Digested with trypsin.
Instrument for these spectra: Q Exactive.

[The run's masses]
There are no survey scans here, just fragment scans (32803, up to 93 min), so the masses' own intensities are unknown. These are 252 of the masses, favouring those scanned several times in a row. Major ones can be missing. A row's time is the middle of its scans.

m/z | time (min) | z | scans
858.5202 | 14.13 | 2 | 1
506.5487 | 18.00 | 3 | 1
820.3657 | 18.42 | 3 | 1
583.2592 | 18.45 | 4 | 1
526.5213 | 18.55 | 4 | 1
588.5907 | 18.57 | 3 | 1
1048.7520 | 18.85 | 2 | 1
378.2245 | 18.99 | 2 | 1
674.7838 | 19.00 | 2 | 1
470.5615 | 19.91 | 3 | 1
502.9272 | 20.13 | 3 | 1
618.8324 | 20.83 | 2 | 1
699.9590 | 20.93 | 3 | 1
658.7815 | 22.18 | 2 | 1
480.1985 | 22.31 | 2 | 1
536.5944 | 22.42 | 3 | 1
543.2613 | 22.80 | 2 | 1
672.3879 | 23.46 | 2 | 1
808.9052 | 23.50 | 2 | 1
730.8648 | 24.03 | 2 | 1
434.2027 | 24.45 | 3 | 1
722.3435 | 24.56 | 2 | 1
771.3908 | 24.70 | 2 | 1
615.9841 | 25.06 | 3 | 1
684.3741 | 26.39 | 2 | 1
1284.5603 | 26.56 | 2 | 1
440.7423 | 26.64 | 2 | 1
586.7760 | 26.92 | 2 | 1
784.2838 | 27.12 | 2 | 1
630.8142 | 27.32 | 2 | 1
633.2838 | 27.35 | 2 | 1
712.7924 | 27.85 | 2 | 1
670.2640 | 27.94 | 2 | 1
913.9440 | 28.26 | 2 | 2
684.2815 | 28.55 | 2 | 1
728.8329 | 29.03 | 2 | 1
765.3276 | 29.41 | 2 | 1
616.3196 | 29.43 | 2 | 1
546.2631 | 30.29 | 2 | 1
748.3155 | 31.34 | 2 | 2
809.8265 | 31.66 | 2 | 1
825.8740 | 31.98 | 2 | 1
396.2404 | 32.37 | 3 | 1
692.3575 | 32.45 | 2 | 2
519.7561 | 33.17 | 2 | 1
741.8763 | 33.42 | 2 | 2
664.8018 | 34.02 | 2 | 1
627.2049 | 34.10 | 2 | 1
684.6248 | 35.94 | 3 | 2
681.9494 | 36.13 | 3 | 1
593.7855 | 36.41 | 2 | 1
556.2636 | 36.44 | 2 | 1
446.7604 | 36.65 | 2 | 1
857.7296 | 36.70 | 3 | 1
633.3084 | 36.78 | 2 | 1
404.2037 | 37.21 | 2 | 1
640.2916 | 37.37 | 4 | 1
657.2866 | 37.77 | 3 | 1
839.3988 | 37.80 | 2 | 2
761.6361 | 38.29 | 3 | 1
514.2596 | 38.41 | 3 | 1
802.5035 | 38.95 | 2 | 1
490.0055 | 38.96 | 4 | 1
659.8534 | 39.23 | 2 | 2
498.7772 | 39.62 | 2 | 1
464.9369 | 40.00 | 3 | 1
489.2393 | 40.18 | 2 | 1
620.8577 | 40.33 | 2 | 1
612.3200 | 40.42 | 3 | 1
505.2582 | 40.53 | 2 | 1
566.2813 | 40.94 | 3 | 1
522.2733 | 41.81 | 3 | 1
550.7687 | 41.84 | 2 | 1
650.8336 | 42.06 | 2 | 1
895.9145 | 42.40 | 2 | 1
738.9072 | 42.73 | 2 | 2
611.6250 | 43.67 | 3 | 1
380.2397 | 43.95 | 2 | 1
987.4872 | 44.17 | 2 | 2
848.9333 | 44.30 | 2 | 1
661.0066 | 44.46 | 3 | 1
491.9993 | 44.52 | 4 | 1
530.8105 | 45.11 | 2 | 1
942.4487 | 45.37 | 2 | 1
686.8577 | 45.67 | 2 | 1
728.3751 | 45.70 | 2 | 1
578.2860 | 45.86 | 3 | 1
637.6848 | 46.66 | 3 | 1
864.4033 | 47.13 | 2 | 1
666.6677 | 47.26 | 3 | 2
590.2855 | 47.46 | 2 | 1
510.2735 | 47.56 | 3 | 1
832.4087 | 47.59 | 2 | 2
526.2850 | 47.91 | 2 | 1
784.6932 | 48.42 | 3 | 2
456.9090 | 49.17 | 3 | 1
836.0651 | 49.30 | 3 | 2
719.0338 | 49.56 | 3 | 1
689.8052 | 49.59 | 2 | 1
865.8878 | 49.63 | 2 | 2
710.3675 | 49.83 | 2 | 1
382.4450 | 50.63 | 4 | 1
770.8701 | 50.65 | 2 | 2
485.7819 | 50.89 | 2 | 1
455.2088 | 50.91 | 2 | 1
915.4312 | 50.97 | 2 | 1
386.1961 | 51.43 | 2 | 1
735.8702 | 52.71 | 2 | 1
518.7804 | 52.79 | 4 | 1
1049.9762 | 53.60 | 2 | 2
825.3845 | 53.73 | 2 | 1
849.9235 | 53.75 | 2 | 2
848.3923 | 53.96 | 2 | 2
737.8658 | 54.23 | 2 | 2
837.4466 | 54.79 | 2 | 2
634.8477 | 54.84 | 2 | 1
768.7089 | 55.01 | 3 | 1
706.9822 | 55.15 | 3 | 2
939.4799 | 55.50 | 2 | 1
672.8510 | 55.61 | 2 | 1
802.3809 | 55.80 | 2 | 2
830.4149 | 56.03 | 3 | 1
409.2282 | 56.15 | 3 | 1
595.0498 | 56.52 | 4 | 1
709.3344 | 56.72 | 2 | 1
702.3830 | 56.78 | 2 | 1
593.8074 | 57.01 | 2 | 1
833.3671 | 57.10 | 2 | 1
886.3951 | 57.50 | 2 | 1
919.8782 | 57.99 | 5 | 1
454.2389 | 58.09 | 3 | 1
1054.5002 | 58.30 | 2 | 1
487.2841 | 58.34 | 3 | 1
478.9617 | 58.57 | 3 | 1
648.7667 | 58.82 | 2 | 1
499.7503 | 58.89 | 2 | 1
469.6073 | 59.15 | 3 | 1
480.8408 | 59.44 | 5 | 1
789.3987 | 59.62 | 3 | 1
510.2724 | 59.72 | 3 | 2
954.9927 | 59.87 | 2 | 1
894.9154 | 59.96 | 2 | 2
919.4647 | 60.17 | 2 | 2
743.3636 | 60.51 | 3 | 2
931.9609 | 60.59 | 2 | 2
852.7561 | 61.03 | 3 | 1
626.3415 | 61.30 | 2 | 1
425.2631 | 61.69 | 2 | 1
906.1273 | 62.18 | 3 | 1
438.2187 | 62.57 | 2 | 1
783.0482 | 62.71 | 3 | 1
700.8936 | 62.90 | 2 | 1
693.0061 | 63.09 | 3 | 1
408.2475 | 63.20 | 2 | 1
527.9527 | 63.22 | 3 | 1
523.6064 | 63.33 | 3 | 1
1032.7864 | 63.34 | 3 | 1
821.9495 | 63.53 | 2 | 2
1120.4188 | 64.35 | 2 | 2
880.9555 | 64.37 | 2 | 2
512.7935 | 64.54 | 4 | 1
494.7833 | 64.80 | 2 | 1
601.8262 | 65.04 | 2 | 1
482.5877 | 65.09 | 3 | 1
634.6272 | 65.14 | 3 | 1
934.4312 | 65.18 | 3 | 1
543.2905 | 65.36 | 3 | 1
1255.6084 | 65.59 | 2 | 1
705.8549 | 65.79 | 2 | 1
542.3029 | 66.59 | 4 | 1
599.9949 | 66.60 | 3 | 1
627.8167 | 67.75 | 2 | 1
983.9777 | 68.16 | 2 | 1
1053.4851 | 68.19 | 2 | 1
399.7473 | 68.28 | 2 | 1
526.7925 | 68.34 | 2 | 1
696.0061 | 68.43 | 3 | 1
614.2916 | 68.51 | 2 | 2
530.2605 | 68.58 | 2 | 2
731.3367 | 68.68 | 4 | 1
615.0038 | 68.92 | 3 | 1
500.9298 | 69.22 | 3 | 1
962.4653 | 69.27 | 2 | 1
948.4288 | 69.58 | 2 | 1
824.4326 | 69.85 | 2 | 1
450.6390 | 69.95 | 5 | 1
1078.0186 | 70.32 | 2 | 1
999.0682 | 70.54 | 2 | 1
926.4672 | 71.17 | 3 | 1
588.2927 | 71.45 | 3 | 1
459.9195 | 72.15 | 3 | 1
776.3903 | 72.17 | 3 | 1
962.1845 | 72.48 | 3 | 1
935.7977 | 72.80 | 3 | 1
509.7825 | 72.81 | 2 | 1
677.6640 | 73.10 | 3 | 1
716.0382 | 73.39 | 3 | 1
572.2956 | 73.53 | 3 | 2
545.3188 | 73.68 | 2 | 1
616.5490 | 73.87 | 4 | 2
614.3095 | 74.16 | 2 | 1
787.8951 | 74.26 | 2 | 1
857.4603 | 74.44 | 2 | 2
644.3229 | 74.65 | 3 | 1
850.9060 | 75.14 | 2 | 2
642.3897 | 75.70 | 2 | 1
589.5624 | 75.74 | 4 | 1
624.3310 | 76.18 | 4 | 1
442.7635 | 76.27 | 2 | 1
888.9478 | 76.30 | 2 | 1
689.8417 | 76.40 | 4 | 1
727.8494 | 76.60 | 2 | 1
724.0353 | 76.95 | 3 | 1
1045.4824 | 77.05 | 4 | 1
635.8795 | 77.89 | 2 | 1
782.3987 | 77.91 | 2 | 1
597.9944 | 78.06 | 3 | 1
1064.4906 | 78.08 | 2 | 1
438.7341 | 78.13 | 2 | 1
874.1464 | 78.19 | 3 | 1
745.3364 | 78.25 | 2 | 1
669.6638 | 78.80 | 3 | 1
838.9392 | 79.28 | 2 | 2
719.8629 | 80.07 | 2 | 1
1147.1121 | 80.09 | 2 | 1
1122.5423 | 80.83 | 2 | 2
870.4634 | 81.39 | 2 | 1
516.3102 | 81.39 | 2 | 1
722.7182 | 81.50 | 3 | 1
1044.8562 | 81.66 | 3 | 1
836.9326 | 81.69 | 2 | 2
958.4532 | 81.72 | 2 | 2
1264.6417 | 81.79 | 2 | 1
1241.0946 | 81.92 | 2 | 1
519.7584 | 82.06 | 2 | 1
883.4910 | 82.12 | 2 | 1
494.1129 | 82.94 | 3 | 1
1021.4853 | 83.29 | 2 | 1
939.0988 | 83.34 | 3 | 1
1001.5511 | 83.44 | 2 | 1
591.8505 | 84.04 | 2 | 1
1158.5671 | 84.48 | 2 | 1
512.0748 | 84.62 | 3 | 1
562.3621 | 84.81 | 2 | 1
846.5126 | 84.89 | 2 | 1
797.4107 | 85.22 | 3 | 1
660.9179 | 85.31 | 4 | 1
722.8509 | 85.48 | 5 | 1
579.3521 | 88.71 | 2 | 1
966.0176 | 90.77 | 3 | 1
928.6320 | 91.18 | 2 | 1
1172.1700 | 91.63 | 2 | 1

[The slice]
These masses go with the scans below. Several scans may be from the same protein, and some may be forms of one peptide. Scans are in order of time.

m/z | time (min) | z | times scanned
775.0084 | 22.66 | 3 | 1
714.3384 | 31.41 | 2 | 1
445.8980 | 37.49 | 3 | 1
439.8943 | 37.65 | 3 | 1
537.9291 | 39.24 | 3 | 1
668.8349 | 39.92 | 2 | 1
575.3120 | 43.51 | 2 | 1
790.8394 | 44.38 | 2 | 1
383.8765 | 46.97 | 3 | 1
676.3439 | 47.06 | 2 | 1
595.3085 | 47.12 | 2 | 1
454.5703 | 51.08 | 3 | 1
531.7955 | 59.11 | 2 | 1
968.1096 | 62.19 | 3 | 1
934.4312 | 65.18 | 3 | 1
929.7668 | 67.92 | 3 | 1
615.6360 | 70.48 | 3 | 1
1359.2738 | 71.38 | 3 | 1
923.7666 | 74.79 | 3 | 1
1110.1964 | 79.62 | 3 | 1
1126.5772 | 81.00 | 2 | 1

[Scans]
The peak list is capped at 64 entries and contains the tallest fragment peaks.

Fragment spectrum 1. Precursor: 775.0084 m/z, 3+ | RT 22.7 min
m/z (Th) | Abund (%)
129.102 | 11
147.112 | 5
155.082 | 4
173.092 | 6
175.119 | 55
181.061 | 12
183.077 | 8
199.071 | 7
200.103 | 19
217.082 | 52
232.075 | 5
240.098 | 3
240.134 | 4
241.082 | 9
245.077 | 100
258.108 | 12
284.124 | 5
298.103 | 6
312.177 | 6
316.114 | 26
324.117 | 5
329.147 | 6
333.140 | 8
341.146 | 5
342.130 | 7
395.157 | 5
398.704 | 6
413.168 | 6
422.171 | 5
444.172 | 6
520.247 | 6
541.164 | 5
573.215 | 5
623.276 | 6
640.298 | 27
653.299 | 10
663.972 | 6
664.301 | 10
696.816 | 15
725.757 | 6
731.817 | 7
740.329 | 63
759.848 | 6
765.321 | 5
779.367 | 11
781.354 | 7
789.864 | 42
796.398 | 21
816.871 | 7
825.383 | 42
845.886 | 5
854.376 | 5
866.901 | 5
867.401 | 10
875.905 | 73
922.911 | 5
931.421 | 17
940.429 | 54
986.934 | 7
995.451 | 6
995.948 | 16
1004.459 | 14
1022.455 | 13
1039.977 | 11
Potential peptides:
#1 DEAQETAVSSHEQDRPAC[Carbamidomethyl]HR (prob. 99%)
Annotated peaks: y1 175.119; y2 312.177; y5 640.298; y6 796.398; y6++ 398.704; y8++ 520.247; y10++ 653.299; y11++ 696.816; y12++ 740.329; y13++ 789.864; y14++ 825.383; y15++ 875.905; y16++ 940.429; y17++ 1004.459; y18++ 1039.977; b2 245.077; b3 316.114; b4 444.172; b5 573.215; y5-NH3 623.276; y6-NH3 779.367; y8-NH3 1022.455; y12-NH3++ 731.817; y13-NH3++ 781.354; y14-NH3++ 816.871; y15-H2O++ 866.901; y15-NH3++ 867.401; y16-H2O++ 931.421; y17-H2O++ 995.451; y17-NH3++ 995.948; b3-H2O 298.103; a2 217.082; int(TA-H2O) 155.082; int(TA) 173.092; int(AQ) 200.103; int(AC[Carbamidomethyl]) 232.075; int(QE-H2O) 240.098; int(QE) 258.108; int(EAQ) 329.147

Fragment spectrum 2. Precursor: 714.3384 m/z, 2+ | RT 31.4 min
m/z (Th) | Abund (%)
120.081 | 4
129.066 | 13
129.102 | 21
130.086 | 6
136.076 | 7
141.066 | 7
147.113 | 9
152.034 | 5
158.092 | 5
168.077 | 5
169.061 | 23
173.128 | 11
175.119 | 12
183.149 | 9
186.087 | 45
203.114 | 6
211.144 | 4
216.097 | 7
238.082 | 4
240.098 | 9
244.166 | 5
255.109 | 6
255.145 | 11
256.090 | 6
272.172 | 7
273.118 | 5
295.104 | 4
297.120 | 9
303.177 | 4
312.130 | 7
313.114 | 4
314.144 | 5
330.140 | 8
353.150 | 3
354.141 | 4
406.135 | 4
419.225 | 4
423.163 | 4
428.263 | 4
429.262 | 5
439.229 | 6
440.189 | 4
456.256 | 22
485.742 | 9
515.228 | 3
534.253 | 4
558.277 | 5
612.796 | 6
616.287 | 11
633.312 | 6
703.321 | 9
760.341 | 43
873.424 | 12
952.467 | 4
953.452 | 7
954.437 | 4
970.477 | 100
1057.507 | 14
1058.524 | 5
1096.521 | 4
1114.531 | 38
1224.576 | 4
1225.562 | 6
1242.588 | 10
Potential peptides:
#1 GQQGSPLGSC[Carbamidomethyl]PSPR (prob. 99%)
Annotated peaks: y1 175.119; y2 272.172; y4 456.256; y5 616.287; y6 703.321; y7 760.341; y8 873.424; y9 970.477; y9++ 485.742; y10 1057.507; y11 1114.531; y12 1242.588; b2 186.087; b3 314.144; y2-NH3 255.145; y4-NH3 439.229; y9-H2O 952.467; y9-NH3 953.452; y11-H2O 1096.521; y12-H2O 1224.576; y12-NH3 1225.562; y12-H2O++ 612.796; b2-H2O 168.077; b2-NH3 169.061; b3-NH3 297.120; b4-NH3 354.141; b5-H2O 440.189; a2 158.092; int(PL-CO) 183.149; int(PL) 211.144; int(QGS-H2O) 255.109; int(QGS) 273.118; int(PLGSC[Carbamidomethyl]) 515.228

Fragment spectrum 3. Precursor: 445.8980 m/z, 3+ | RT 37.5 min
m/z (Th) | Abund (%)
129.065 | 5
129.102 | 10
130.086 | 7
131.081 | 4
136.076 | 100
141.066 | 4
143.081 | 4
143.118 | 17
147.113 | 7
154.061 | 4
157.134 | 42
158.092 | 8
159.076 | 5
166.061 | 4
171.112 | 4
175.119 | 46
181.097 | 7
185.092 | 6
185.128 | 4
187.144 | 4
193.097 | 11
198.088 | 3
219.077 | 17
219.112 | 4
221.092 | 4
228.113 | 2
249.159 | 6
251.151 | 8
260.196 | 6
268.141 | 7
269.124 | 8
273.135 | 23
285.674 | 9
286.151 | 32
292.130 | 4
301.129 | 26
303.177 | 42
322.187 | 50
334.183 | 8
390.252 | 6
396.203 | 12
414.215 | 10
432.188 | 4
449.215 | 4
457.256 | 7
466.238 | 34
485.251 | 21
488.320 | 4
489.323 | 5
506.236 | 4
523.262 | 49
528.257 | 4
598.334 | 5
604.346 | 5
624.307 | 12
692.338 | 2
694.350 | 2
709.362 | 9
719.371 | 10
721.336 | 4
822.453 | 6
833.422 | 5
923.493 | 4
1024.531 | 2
Potential peptides:
#1 AIHYLNTGYQR (prob. 99%)
Annotated peaks: y1 175.119; y2 303.177; y3 466.238; y4 523.262; y5 624.307; b2 185.128; b3 322.187; b4 485.251; b5 598.334; y1-NH3 158.092; y2-NH3 286.151; y3-NH3 449.215; y4-NH3 506.236; y7-H2O 833.422; a2 157.134; a4 457.256; int(TG-CO) 131.081; int(TG-H2O) 141.066; int(TG) 159.076; int(GY-CO) 193.097; int(GY) 221.092; int(IH) 251.151; int(HY-CO) 273.135; int(YQ) 292.130; int(HY) 301.129; int(IHY) 414.215; int(HYLN) 528.257; imm(Y) 136.076

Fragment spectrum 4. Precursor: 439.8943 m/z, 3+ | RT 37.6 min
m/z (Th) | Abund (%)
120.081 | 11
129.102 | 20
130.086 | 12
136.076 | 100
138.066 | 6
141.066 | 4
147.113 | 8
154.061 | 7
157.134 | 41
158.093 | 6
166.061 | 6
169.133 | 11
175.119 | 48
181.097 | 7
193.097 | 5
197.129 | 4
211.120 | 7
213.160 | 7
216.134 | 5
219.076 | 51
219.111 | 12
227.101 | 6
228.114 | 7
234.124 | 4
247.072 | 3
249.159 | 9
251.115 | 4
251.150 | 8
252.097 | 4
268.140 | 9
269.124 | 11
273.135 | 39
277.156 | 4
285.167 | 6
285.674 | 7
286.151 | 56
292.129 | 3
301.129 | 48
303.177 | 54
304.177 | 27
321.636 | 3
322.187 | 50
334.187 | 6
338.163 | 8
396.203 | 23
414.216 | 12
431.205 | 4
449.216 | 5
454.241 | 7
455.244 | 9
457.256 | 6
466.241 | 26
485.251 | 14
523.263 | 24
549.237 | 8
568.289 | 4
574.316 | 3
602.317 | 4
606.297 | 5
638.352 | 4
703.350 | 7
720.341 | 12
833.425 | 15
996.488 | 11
Compared with scan 3, the neutral mass is about 18.01 Da lighter. Shared peaks include scan 3's b3, b4, y1, y2, y3 and y4. Moved by the same mass: that scan's y5 to 606.297.
Potential peptides:
#1 AIHYLNT[Dehydrated]GYQR (prob. 90%)
Annotated peaks: y1 175.119; y2 303.177; y3 466.241; y4 523.263; y5 606.297; y6 720.341; y7 833.425; y8 996.488; b3 322.187; b4 485.251; y1-NH3 158.093; y2-H2O 285.167; y2-NH3 286.151; y3-NH3 449.216; b3-H2O 304.177; b4-H2O++ 234.124; a2 157.134; a4 457.256; int(T[Dehydrated]G) 141.066; int(YL-CO) 249.159; int(IH) 251.150; int(HY-CO) 273.135; int(YL) 277.156; int(YQ) 292.129; int(HY) 301.129; int(IHY) 414.216; imm(Y) 136.076

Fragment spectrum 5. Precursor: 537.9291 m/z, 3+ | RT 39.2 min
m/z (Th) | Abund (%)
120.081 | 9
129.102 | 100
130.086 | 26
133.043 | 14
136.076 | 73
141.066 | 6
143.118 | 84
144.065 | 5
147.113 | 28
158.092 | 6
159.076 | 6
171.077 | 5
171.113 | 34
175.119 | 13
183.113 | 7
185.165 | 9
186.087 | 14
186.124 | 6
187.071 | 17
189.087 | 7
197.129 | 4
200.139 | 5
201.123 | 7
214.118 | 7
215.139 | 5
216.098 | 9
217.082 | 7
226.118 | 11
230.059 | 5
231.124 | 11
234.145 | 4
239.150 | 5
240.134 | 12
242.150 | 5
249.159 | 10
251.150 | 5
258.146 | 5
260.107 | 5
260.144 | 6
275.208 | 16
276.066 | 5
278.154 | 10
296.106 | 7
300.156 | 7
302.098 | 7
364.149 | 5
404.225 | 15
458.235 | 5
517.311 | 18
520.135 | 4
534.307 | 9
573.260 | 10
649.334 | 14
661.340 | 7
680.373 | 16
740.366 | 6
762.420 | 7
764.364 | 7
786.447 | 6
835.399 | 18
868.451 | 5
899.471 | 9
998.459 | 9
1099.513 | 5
Potential peptides:
#1 LGEVNTYADDMQKK (prob. 99%)
Annotated peaks: y1 147.113; y2 275.208; y4 534.307; y5 649.334; y6 764.364; y7 835.399; y8 998.459; y9 1099.513; b2 171.113; b3 300.156; y1-H2O 129.102; y1-NH3 130.086; a2 143.118; int(GE-CO) 159.076; int(VN-CO) 186.124; int(GE) 187.071; int(VN) 214.118; int(NT) 216.098; int(MQ) 260.107; int(ADD) 302.098; imm(Y) 136.076

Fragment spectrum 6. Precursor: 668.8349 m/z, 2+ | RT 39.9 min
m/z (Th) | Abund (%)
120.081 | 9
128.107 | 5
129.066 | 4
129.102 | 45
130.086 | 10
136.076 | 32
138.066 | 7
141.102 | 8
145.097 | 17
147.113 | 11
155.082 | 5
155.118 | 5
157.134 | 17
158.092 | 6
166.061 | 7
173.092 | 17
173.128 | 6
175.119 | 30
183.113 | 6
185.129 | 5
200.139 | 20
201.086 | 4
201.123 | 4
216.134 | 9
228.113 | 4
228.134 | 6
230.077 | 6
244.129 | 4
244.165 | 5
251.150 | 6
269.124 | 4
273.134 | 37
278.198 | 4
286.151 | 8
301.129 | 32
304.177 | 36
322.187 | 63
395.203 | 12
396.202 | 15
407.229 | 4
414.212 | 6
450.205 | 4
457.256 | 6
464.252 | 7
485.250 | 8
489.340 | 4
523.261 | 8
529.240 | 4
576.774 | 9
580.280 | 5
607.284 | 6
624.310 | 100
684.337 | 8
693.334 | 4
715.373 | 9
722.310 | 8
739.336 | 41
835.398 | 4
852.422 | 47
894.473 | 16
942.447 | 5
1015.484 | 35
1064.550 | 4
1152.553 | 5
Relative to scan 3, this peptide measures about 0.98 Da heavier. The peaks in common include scan 3's b2, b3, b4, y1, y4 and y5.
Potential peptides:
#1 AIHYLN[Deamidated]TGYQR (prob. 99%)
Annotated peaks: y1 175.119; y4 523.261; y5 624.310; y6 739.336; y7 852.422; y8 1015.484; y9 1152.553; y9++ 576.774; b2 185.129; b3 322.187; b4 485.250; y1-NH3 158.092; y2-NH3 286.151; y5-NH3 607.284; y6-NH3 722.310; y7-NH3 835.398; b3-H2O 304.177; a2 157.134; a4 457.256; int(IH) 251.150; int(HY-CO) 273.134; int(HY) 301.129; int(IHY) 414.212; int(HYLN[Deamidated]) 529.240; imm(Y) 136.076

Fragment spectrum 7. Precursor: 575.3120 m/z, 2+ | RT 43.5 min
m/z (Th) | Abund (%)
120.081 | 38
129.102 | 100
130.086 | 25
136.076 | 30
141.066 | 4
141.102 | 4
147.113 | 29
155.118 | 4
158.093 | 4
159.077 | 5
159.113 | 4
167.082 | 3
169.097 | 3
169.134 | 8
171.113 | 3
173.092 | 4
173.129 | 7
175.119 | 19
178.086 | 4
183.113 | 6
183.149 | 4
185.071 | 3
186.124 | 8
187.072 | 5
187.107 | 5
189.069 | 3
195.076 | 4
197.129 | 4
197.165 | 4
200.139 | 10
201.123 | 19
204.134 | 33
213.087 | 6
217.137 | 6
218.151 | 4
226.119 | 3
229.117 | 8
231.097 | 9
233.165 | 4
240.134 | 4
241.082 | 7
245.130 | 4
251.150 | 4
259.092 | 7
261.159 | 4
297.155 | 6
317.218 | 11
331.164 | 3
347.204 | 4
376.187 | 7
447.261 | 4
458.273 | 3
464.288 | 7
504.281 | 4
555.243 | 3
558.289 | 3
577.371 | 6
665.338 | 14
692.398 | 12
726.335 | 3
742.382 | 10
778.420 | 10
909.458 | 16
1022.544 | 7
Potential peptides:
#1 EEAKDLFLGK (prob. 99%)
Annotated peaks: y1 147.113; y2 204.134; y3 317.218; y4 464.288; y5 577.371; y6 692.398; b2 259.092; y1-H2O 129.102; y1-NH3 130.086; y2-H2O 186.124; y2-NH3 187.107; y4-NH3 447.261; b2-H2O 241.082; b5-H2O 555.243; a2 231.097; int(DLF) 376.187; int(KDLF) 504.281; imm(F) 120.081

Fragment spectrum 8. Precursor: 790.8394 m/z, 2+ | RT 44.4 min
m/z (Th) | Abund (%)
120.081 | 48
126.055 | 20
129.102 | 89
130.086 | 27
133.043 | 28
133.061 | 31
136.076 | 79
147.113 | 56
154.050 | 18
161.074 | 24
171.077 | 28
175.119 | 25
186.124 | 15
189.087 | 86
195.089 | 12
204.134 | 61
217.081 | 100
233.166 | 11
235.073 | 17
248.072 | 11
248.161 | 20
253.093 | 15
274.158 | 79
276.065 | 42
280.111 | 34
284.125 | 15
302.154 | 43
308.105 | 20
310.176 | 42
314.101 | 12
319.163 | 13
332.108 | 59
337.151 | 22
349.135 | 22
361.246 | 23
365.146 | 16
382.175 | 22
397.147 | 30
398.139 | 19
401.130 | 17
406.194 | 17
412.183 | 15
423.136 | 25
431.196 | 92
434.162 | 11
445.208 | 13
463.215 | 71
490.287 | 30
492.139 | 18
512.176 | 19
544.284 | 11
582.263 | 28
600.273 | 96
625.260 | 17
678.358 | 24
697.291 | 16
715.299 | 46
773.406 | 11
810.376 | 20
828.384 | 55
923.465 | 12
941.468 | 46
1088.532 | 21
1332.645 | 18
Potential peptides:
#1 SEDC[Carbamidomethyl]FILDHGSDGK via the M+1 peak (prob. 99%)
Annotated peaks: y1 147.113; y2 204.134; y3 319.163; y4 406.194; y5 463.215; y6 600.273; y7 715.299; y8 828.384; y9 941.468; y10 1088.532; b2 217.081; b3 332.108; b4 492.139; y1-H2O 129.102; y1-NH3 130.086; y2-H2O 186.124; y5-H2O 445.208; y6-H2O 582.263; y7-H2O 697.291; y8-H2O 810.376; y9-H2O 923.465; b3-H2O 314.101; a2 189.087; int(HG) 195.089; int(DC[Carbamidomethyl]-CO) 248.072; int(DH) 253.093; int(DC[Carbamidomethyl]) 276.065; int(C[Carbamidomethyl]F-CO) 280.111; int(C[Carbamidomethyl]F) 308.105; int(DHGS) 397.147; int(DC[Carbamidomethyl]F) 423.136; imm(F) 120.081; imm(C(cam)) 133.043

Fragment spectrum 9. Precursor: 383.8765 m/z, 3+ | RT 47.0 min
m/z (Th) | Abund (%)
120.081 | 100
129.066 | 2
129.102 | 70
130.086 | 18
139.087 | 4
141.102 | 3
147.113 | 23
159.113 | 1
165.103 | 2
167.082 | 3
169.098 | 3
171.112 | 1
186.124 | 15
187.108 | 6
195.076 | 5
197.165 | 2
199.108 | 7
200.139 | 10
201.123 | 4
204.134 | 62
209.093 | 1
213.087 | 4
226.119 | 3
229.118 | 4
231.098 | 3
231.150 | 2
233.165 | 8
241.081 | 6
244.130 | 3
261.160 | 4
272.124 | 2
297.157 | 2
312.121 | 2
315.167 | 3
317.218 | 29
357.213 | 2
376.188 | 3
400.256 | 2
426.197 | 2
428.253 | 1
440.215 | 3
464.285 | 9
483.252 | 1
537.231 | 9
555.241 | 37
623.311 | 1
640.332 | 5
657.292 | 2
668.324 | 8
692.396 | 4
Same neutral mass as scan 7, in a different charge state, but 3 min later. The peaks in common include that scan's y1, y2, y3, y4 and y6.
Potential peptides:
#1 EEAKDLFLGK (prob. 99%)
Annotated peaks: y1 147.113; y2 204.134; y3 317.218; y3++ 159.113; y4 464.285; y6 692.396; y1-H2O 129.102; y1-NH3 130.086; y2-H2O 186.124; y2-NH3 187.108; b2-H2O 241.081; b3-H2O 312.121; b4-H2O 440.215; b5-H2O 555.241; b6-H2O 668.324; a2 231.098; int(LG) 171.112; int(AK) 200.139; int(DL-CO) 201.123; int(DL) 229.118; int(LF-CO) 233.165; int(KD) 244.130; int(LF) 261.160; int(AKD) 315.167; int(KDL) 357.213; int(DLF) 376.188; int(AKDL) 428.253; imm(F) 120.081

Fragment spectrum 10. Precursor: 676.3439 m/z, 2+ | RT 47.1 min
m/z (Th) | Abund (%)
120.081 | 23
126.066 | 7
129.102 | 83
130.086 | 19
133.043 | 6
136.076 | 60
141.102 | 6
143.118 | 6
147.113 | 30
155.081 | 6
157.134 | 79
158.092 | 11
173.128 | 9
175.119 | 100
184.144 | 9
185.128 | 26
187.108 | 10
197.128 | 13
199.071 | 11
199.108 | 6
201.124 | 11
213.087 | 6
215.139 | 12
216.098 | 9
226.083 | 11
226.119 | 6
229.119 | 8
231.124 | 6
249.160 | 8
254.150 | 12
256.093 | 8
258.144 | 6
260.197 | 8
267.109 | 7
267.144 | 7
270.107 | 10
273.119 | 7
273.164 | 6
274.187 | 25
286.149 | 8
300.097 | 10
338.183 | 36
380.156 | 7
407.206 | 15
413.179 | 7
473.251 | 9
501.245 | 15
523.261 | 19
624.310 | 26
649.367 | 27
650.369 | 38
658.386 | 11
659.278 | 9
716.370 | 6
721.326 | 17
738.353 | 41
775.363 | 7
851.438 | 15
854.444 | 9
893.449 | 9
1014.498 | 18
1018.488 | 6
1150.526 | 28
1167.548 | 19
Compared with scan 3, this peptide measures about 16.00 Da heavier. Recurring here: scan 3's b2, y1, y4 and y5. Shifted by that mass: scan 3's b3 to 338.183, b4 to 501.245.
Potential peptides:
#1 AIH[Oxidation]YLNTGYQR (prob. 90%)
Annotated peaks: y1 175.119; y4 523.261; y5 624.310; y6 738.353; y7 851.438; y8 1014.498; y9 1167.548; b2 185.128; b3 338.183; b4 501.245; y1-NH3 158.092; y2-NH3 286.149; y6-NH3 721.326; y9-NH3 1150.526; a2 157.134; a4 473.251; int(NT) 216.098; int(IH[Oxidation]) 267.144; int(NTG) 273.119; imm(Y) 136.076

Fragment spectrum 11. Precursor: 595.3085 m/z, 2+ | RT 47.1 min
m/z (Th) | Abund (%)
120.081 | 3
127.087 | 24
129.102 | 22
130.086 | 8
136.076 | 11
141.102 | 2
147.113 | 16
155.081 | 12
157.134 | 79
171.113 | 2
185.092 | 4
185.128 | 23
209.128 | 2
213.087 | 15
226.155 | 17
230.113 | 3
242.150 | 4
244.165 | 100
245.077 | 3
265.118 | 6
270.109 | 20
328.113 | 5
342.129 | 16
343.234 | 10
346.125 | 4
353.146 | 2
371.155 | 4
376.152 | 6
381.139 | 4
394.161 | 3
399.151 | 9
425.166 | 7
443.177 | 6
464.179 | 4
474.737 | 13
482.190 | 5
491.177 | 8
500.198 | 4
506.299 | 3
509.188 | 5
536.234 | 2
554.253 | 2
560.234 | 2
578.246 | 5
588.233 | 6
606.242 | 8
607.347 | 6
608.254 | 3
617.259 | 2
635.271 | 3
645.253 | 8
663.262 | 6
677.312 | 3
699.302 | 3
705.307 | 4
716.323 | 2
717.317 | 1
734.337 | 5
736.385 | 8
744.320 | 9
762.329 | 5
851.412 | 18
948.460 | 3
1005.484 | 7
Potential peptides:
#1 ALGPDETYVPK (prob. 99%)
Annotated peaks: y1 147.113; y2 244.165; y3 343.234; y4 506.299; y5 607.347; y6 736.385; y7 851.412; y8 948.460; y8++ 474.737; y9 1005.484; b2 185.128; b3 242.150; y1-H2O 129.102; y1-NH3 130.086; y2-H2O 226.155; a2 157.134; int(GP-CO) 127.087; int(GP) 155.081; int(LG) 171.113; int(PD-CO) 185.092; int(PD) 213.087; int(DE) 245.077; int(TY) 265.118; int(GPD) 270.109; int(DET-H2O) 328.113; int(PDE) 342.129; int(DET) 346.125; int(ETY-H2O) 376.152; int(ETY) 394.161; int(GPDE) 399.151; int(PDET) 443.177; int(DETY) 509.188; int(PDETY) 606.242; int(PDETYV) 705.307; imm(Y) 136.076

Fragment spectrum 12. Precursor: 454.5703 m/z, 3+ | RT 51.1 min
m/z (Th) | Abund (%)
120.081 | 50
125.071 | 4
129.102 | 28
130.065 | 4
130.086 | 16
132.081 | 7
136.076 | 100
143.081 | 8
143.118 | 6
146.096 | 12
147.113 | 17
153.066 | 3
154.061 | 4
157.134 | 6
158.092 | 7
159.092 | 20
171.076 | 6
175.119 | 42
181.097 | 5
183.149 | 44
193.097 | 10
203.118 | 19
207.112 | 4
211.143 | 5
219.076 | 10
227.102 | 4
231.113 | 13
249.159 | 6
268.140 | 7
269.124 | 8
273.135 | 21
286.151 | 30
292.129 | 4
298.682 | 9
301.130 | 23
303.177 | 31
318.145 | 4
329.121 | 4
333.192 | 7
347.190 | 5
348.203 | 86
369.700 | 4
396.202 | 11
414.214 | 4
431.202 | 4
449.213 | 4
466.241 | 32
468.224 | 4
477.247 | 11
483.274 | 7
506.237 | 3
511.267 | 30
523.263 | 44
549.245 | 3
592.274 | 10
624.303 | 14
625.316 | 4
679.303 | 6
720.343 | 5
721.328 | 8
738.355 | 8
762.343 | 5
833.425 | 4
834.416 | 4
Relative to scan 3, this peptide measures about 26.02 Da heavier. Recurring here: that scan's y1, y2, y3 and y4. Shifted by that mass: that scan's b2 to 211.143, b3 to 348.203, b4 to 511.267.
Potential peptides:
#1 [Delta:H(2)C(2)]-AIHYLNTGYQR (prob. 90%)
Annotated peaks: y1 175.119; y2 303.177; y3 466.241; y4 523.263; y6 738.355; b2 211.143; b3 348.203; b4 511.267; b6++ 369.700; y1-NH3 158.092; y2-NH3 286.151; y3-NH3 449.213; y4-NH3 506.237; y6-H2O 720.343; y6-NH3 721.328; y7-H2O 833.425; y7-NH3 834.416; a2 183.149; a4 483.274; int(HY-CO) 273.135; int(YQ) 292.129; int(HY) 301.130; int(IHY) 414.214; imm(Y) 136.076

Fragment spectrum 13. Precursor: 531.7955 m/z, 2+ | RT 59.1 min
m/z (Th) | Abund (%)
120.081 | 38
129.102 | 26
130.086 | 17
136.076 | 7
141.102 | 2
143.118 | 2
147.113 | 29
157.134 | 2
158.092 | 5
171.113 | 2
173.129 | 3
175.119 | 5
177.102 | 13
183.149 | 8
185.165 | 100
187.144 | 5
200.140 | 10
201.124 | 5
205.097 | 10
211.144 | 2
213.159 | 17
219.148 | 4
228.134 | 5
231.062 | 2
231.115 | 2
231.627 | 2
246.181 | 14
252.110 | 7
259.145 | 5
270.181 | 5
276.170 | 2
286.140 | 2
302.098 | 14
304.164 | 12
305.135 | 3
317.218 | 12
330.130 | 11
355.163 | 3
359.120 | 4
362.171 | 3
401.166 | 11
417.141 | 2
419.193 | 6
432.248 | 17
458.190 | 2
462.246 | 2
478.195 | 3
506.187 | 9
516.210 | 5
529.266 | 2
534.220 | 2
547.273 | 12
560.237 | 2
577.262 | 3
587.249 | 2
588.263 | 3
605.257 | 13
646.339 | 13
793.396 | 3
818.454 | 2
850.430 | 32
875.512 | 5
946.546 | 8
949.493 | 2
Potential peptides:
#1 LVGFVDDAVK (prob. 99%)
Annotated peaks: y1 147.113; y2 246.181; y3 317.218; y4 432.248; y5 547.273; y6 646.339; y8 850.430; y9 949.493; b2 213.159; b3 270.181; y1-H2O 129.102; y1-NH3 130.086; y5-H2O 529.266; a2 185.165; int(AV-CO) 143.118; int(AV) 171.113; int(GF-CO) 177.102; int(GF) 205.097; int(DD) 231.062; int(DAV) 286.140; int(DDA) 302.098; int(VGF) 304.164; int(VDD) 330.130; int(FVD) 362.171; int(VDDA) 401.166; int(GFVD) 419.193; imm(F) 120.081

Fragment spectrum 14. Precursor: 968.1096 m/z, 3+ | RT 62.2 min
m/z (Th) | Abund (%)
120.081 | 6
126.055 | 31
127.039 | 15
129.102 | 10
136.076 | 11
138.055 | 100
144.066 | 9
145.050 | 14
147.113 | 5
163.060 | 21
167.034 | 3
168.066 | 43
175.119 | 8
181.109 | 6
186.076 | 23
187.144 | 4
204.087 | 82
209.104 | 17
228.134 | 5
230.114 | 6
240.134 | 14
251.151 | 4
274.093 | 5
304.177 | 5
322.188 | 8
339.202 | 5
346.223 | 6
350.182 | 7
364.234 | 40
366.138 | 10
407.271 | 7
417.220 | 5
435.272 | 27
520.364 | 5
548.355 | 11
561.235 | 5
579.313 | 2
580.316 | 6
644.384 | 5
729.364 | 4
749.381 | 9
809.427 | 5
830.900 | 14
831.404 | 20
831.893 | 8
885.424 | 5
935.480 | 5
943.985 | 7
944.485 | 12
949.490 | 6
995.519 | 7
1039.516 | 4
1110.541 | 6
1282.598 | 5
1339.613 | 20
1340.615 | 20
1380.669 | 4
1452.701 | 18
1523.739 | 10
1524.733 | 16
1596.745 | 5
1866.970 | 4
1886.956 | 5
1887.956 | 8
Potential peptides: unidentified

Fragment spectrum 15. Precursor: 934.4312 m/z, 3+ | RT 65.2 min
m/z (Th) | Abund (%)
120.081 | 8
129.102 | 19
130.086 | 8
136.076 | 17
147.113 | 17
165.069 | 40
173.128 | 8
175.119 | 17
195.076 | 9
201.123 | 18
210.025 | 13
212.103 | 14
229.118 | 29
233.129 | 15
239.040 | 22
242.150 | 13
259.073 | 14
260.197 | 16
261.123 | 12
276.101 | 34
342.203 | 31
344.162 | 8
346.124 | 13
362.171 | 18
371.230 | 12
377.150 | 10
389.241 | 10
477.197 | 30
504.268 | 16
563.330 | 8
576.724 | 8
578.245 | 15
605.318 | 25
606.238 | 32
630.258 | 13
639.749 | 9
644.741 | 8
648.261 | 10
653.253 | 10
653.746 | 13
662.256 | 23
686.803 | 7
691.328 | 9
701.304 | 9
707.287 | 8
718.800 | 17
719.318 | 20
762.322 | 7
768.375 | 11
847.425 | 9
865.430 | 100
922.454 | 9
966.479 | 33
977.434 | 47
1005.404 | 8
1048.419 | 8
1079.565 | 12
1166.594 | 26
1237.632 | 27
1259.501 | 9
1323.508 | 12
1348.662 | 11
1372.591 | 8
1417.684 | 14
Potential peptides:
#1 M[Oxidation]QTTFHENM[Oxidation]GNLQASLTPYTDELK (prob. 99%)
Annotated peaks: y1 147.113; y2 260.197; y3 389.241; y4 504.268; y5 605.318; y6 768.375; y7 865.430; y8 966.479; y9 1079.565; y10 1166.594; y11 1237.632; b2 276.101; b3 377.150; b6 762.322; b8 1005.404; b9++ 576.724; b11 1323.508; b11++ 662.256; b12++ 718.800; y1-H2O 129.102; y1-NH3 130.086; y3-H2O 371.230; y7-H2O 847.425; y12-NH3 1348.662; b2-CH4SO 212.103; b2-NH3 259.073; b11-H2O++ 653.253; b11-NH3++ 653.746; b12-CH4SO 1372.591; int(SL-CO) 173.128; int(SL) 201.123; int(PY-CO) 233.129; int(LQ) 242.150; int(PY) 261.123; int(TPY-H2O) 344.162; int(TDE) 346.124; int(TPY) 362.171; int(PYTD) 477.197; int(PYTDE) 606.238; imm(F) 120.081; imm(Y) 136.076

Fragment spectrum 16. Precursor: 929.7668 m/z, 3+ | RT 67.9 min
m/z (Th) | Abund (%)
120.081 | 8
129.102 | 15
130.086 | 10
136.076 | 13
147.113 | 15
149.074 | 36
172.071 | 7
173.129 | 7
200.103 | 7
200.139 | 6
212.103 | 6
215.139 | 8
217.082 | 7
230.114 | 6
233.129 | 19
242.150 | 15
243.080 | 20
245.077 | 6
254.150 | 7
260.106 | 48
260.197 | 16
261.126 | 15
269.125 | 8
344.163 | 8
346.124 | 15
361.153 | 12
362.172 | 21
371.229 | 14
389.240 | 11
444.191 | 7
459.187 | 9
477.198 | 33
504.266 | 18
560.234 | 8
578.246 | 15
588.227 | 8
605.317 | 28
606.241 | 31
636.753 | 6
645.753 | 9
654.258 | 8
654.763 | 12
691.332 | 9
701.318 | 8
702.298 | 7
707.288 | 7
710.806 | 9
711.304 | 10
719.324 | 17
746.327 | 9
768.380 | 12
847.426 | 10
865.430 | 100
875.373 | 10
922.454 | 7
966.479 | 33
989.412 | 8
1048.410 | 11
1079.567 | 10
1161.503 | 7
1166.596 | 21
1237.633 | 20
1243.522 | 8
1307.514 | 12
Potential peptides:
#1 MQTTFHENM[Oxidation]GNLQASLTPYTDELK via the M+2 peak (prob. 99%)
Annotated peaks: y1 147.113; y2 260.197; y3 389.240; y4 504.266; y5 605.317; y6 768.380; y7 865.430; y8 966.479; y9 1079.567; y10 1166.596; y11 1237.633; b2 260.106; b3 361.153; b6 746.327; b7 875.373; b8 989.412; b11 1307.514; b11++ 654.258; b12++ 710.806; y1-H2O 129.102; y1-NH3 130.086; y3-H2O 371.229; y7-H2O 847.426; b2-NH3 243.080; b4-H2O 444.191; b11-CH4SO 1243.522; b11-NH3++ 645.753; b12-NH3++ 702.298; int(GN) 172.071; int(QA) 200.103; int(QT-H2O) 212.103; int(LT) 215.139; int(TD) 217.082; int(QT) 230.114; int(PY-CO) 233.129; int(LQ) 242.150; int(DE) 245.077; int(PY) 261.126; int(TPY-H2O) 344.163; int(TDE) 346.124; int(TPY) 362.172; int(PYTD) 477.198; int(PYTDE) 606.241; int(PYTDEL) 719.324; imm(F) 120.081; imm(Y) 136.076; b11++ isotope 654.763; b12++ isotope 711.304

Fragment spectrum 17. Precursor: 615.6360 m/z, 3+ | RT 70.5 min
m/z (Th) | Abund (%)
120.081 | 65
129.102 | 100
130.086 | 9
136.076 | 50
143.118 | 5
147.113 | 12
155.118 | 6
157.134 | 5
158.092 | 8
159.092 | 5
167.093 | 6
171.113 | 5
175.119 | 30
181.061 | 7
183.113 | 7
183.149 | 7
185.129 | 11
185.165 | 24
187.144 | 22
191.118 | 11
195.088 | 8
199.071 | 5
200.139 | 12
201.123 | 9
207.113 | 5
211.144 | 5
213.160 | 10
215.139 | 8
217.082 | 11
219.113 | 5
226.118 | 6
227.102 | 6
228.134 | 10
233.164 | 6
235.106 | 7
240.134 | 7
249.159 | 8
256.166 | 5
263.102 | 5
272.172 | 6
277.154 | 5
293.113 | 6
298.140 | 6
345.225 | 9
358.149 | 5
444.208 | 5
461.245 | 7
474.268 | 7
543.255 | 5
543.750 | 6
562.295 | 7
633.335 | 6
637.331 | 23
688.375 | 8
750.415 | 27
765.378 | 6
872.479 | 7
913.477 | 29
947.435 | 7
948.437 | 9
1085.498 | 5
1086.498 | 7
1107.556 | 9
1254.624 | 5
Potential peptides:
#1 DEKAFFGHYLYEVAR (prob. 99%)
Annotated peaks: y1 175.119; y3 345.225; y4 474.268; y5 637.331; y6 750.415; y7 913.477; y9 1107.556; y10 1254.624; b4 444.208; y1-NH3 158.092; a2 217.082; int(GHY) 358.149; imm(F) 120.081; imm(Y) 136.076

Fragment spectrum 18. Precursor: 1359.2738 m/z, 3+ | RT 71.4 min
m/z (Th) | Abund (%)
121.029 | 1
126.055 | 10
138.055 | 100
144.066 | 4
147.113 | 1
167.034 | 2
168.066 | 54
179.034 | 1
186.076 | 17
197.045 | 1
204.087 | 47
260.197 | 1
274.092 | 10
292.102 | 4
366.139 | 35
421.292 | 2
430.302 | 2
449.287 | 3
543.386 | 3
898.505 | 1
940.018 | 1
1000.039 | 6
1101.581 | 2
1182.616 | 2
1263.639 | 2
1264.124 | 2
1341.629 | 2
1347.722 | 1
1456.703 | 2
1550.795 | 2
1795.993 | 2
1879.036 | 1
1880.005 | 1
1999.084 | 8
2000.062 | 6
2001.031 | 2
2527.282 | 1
Potential peptides:
#1 VVLHPN[Glycan:HexNAc5Hex6NeuAc1]YSEVDIGLIK via the M+1 peak (prob. 90%)
Annotated peaks: y1 147.113; y2 260.197; y4 430.302; y5 543.386; y12 1347.722; b4 449.287; a4 421.292; ox HexNAc fragment 138.055; ox HexNAc fragment 144.066; ox HexNAc-2H2O 168.066; ox HexNAc-H2O 186.076; ox HexNAc 204.087; ox NeuAc-H2O 274.092; ox NeuAc 292.102; ox HexHexNAc 366.139; Y0++ 898.505; Y1++ 1000.039; Y2++ 1101.581; Y3++ 1182.616; Y4++ 1263.639; Y0 1795.993; Y1 1999.084

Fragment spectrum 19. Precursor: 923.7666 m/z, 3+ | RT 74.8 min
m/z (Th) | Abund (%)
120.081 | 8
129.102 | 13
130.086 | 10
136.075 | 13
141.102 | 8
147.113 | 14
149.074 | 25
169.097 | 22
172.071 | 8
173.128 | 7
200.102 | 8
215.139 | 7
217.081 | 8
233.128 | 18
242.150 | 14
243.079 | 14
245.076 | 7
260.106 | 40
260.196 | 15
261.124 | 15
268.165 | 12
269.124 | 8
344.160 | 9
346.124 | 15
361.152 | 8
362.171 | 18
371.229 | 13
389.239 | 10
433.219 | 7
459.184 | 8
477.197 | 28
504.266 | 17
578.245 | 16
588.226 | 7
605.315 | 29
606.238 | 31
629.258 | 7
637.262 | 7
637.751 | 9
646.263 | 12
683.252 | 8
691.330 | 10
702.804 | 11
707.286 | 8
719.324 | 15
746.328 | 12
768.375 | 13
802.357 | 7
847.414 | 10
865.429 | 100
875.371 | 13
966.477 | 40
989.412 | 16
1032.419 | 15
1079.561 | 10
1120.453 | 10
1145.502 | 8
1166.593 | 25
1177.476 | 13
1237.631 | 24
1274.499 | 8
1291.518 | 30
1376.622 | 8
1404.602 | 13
Against scan 15, this peptide measures about 31.99 Da lighter. The peaks in common include that scan's y4, y5, y6, y7, y8, y9, y10 and y11. Moved by the same mass, divided by the ion's charge: that scan's b11 to 1291.518, b11++ to 646.263, b12++ to 702.804.
Potential peptides:
#1 MQTTFHENMGNLQASLTPYTDELK (prob. 99%)
Annotated peaks: y1 147.113; y2 260.196; y3 389.239; y4 504.266; y5 605.315; y6 768.375; y7 865.429; y7++ 433.219; y8 966.477; y9 1079.561; y10 1166.593; y11 1237.631; b2 260.106; b3 361.152; b6 746.328; b7 875.371; b8 989.412; b9 1120.453; b10 1177.476; b11 1291.518; b11++ 646.263; b12 1404.602; b12++ 702.804; b14++ 802.357; y1-H2O 129.102; y1-NH3 130.086; y3-H2O 371.229; y7-H2O 847.414; b2-NH3 243.079; b11-NH3 1274.499; b11-H2O++ 637.262; b11-NH3++ 637.751; int(GN) 172.071; int(QA) 200.102; int(LT) 215.139; int(TD) 217.081; int(PY-CO) 233.128; int(LQ) 242.150; int(DE) 245.076; int(PY) 261.124; int(TPY-H2O) 344.160; int(TDE) 346.124; int(TPY) 362.171; int(PYTD) 477.197; int(PYTDE) 606.238; int(PYTDEL) 719.324; imm(F) 120.081; imm(Y) 136.075

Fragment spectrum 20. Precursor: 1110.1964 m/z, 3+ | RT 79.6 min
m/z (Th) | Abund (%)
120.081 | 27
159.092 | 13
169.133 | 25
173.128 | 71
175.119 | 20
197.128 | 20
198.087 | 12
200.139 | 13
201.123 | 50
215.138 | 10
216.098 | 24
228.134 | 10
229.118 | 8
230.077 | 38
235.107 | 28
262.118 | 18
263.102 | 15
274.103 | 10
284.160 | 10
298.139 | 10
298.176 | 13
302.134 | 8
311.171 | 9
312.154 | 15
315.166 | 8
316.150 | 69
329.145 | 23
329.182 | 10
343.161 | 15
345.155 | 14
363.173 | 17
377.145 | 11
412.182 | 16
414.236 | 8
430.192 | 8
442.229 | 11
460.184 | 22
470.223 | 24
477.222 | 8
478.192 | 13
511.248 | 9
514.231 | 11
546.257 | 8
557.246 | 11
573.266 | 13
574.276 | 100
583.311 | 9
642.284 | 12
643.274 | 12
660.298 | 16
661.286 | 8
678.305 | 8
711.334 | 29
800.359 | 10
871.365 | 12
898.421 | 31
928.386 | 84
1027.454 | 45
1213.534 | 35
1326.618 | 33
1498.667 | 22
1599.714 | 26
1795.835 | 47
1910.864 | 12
Potential peptides:
#1 SLDFNTLVDNISVDPVTGDLWVGC[Carbamidomethyl]HPNGMR (prob. 98%)
Annotated peaks: y1 175.119; y4 477.222; y5 574.276; y6 711.334; y7 871.365; y8 928.386; y9 1027.454; y9++ 514.231; y10 1213.534; y11 1326.618; y13 1498.667; y14 1599.714; y14++ 800.359; y16 1795.835; y16++ 898.421; y17 1910.864; b2 201.123; b3 316.150; b6 678.305; y5-NH3 557.246; b3-H2O 298.139; b6-H2O 660.298; b6-NH3 661.286; a2 173.128; int(PV-CO) 169.133; int(PV) 197.128; int(NT-H2O) 198.087; int(NI-CO) 200.139; int(TL) 215.138; int(NT) 216.098; int(NI) 228.134; int(LD) 229.118; int(DN) 230.077; int(DF-CO) 235.107; int(FN) 262.118; int(DF) 263.102; int(TGD) 274.103; int(PVT) 298.176; int(SVD) 302.134; int(NTL-H2O) 311.171; int(VDP) 312.154; int(NIS) 315.166; int(VDN) 329.145; int(NTL) 329.182; int(DNI) 343.161; int(DFN) 377.145; int(NISV) 414.236; int(DNIS) 430.192; int(LVDN) 442.229; int(PVTGD) 470.223; int(DFNT) 478.192; int(PVTGDL) 583.311; imm(F) 120.081; imm(W) 159.092

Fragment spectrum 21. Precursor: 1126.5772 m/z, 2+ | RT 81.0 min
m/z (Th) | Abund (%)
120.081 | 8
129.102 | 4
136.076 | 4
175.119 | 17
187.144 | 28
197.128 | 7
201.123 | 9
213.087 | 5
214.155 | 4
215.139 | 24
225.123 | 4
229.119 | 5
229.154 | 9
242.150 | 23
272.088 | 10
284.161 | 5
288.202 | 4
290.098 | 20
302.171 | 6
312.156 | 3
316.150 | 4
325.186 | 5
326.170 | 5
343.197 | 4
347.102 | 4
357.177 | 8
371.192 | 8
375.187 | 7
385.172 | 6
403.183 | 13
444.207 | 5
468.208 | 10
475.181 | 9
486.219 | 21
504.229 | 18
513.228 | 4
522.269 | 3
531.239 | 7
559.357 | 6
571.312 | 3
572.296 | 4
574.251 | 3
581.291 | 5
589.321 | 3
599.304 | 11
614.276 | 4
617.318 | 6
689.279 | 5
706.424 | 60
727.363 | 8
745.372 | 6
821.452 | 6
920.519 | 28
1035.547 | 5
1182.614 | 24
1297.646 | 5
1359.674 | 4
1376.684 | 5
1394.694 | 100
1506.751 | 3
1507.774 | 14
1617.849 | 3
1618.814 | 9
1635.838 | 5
Potential peptides:
#1 TLSSDIQIPDFDVDFGTILR (prob. 99%)
Annotated peaks: y1 175.119; y2 288.202; y5 559.357; y6 706.424; y7 821.452; y8 920.519; y9 1035.547; y10 1182.614; y11 1297.646; y12 1394.694; y13 1507.774; y14 1635.838; b2 215.139; b3 302.171; b5 504.229; b6 617.318; b7 745.372; y12-H2O 1376.684; y14-NH3 1618.814; b2-H2O 197.128; b3-H2O 284.161; b4-H2O 371.192; b5-H2O 486.219; b6-H2O 599.304; b7-H2O 727.363; a2 187.144; a6 589.321; int(LS) 201.123; int(PD) 213.087; int(IQ-CO) 214.155; int(DI) 229.119; int(IQ) 242.150; int(SSD-H2O) 272.088; int(SSD) 290.098; int(SDI) 316.150; int(IPD) 326.170; int(DIQ) 357.177; int(LSSD) 403.183; int(SDIQ) 444.207; int(PDFD) 475.181; int(PDFDV) 574.251; int(PDFDVD) 689.279; imm(F) 120.081

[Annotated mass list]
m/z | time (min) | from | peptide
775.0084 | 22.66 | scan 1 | DEAQETAVSSHEQDRPAC[Carbamidomethyl]HR
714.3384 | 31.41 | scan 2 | GQQGSPLGSC[Carbamidomethyl]PSPR
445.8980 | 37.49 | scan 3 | AIHYLNTGYQR
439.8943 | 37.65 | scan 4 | AIHYLNT[Dehydrated]GYQR
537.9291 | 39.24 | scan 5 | LGEVNTYADDMQKK
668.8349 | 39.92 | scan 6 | AIHYLN[Deamidated]TGYQR
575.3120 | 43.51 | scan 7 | EEAKDLFLGK
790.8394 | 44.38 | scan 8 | SEDC[Carbamidomethyl]FILDHGSDGK via the M+1 peak
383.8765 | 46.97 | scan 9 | EEAKDLFLGK
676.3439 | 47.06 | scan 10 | AIH[Oxidation]YLNTGYQR
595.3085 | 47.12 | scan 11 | ALGPDETYVPK
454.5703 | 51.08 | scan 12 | [Delta:H(2)C(2)]-AIHYLNTGYQR
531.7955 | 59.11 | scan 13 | LVGFVDDAVK
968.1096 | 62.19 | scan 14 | unknown
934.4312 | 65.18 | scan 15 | M[Oxidation]QTTFHENM[Oxidation]GNLQASLTPYTDELK
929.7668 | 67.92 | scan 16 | MQTTFHENM[Oxidation]GNLQASLTPYTDELK via the M+2 peak
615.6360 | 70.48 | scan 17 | DEKAFFGHYLYEVAR
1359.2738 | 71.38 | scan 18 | VVLHPN[Glycan:HexNAc5Hex6NeuAc1]YSEVDIGLIK via the M+1 peak
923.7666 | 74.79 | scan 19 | MQTTFHENMGNLQASLTPYTDELK
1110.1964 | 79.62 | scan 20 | SLDFNTLVDNISVDPVTGDLWVGC[Carbamidomethyl]HPNGMR
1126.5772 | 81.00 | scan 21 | TLSSDIQIPDFDVDFGTILR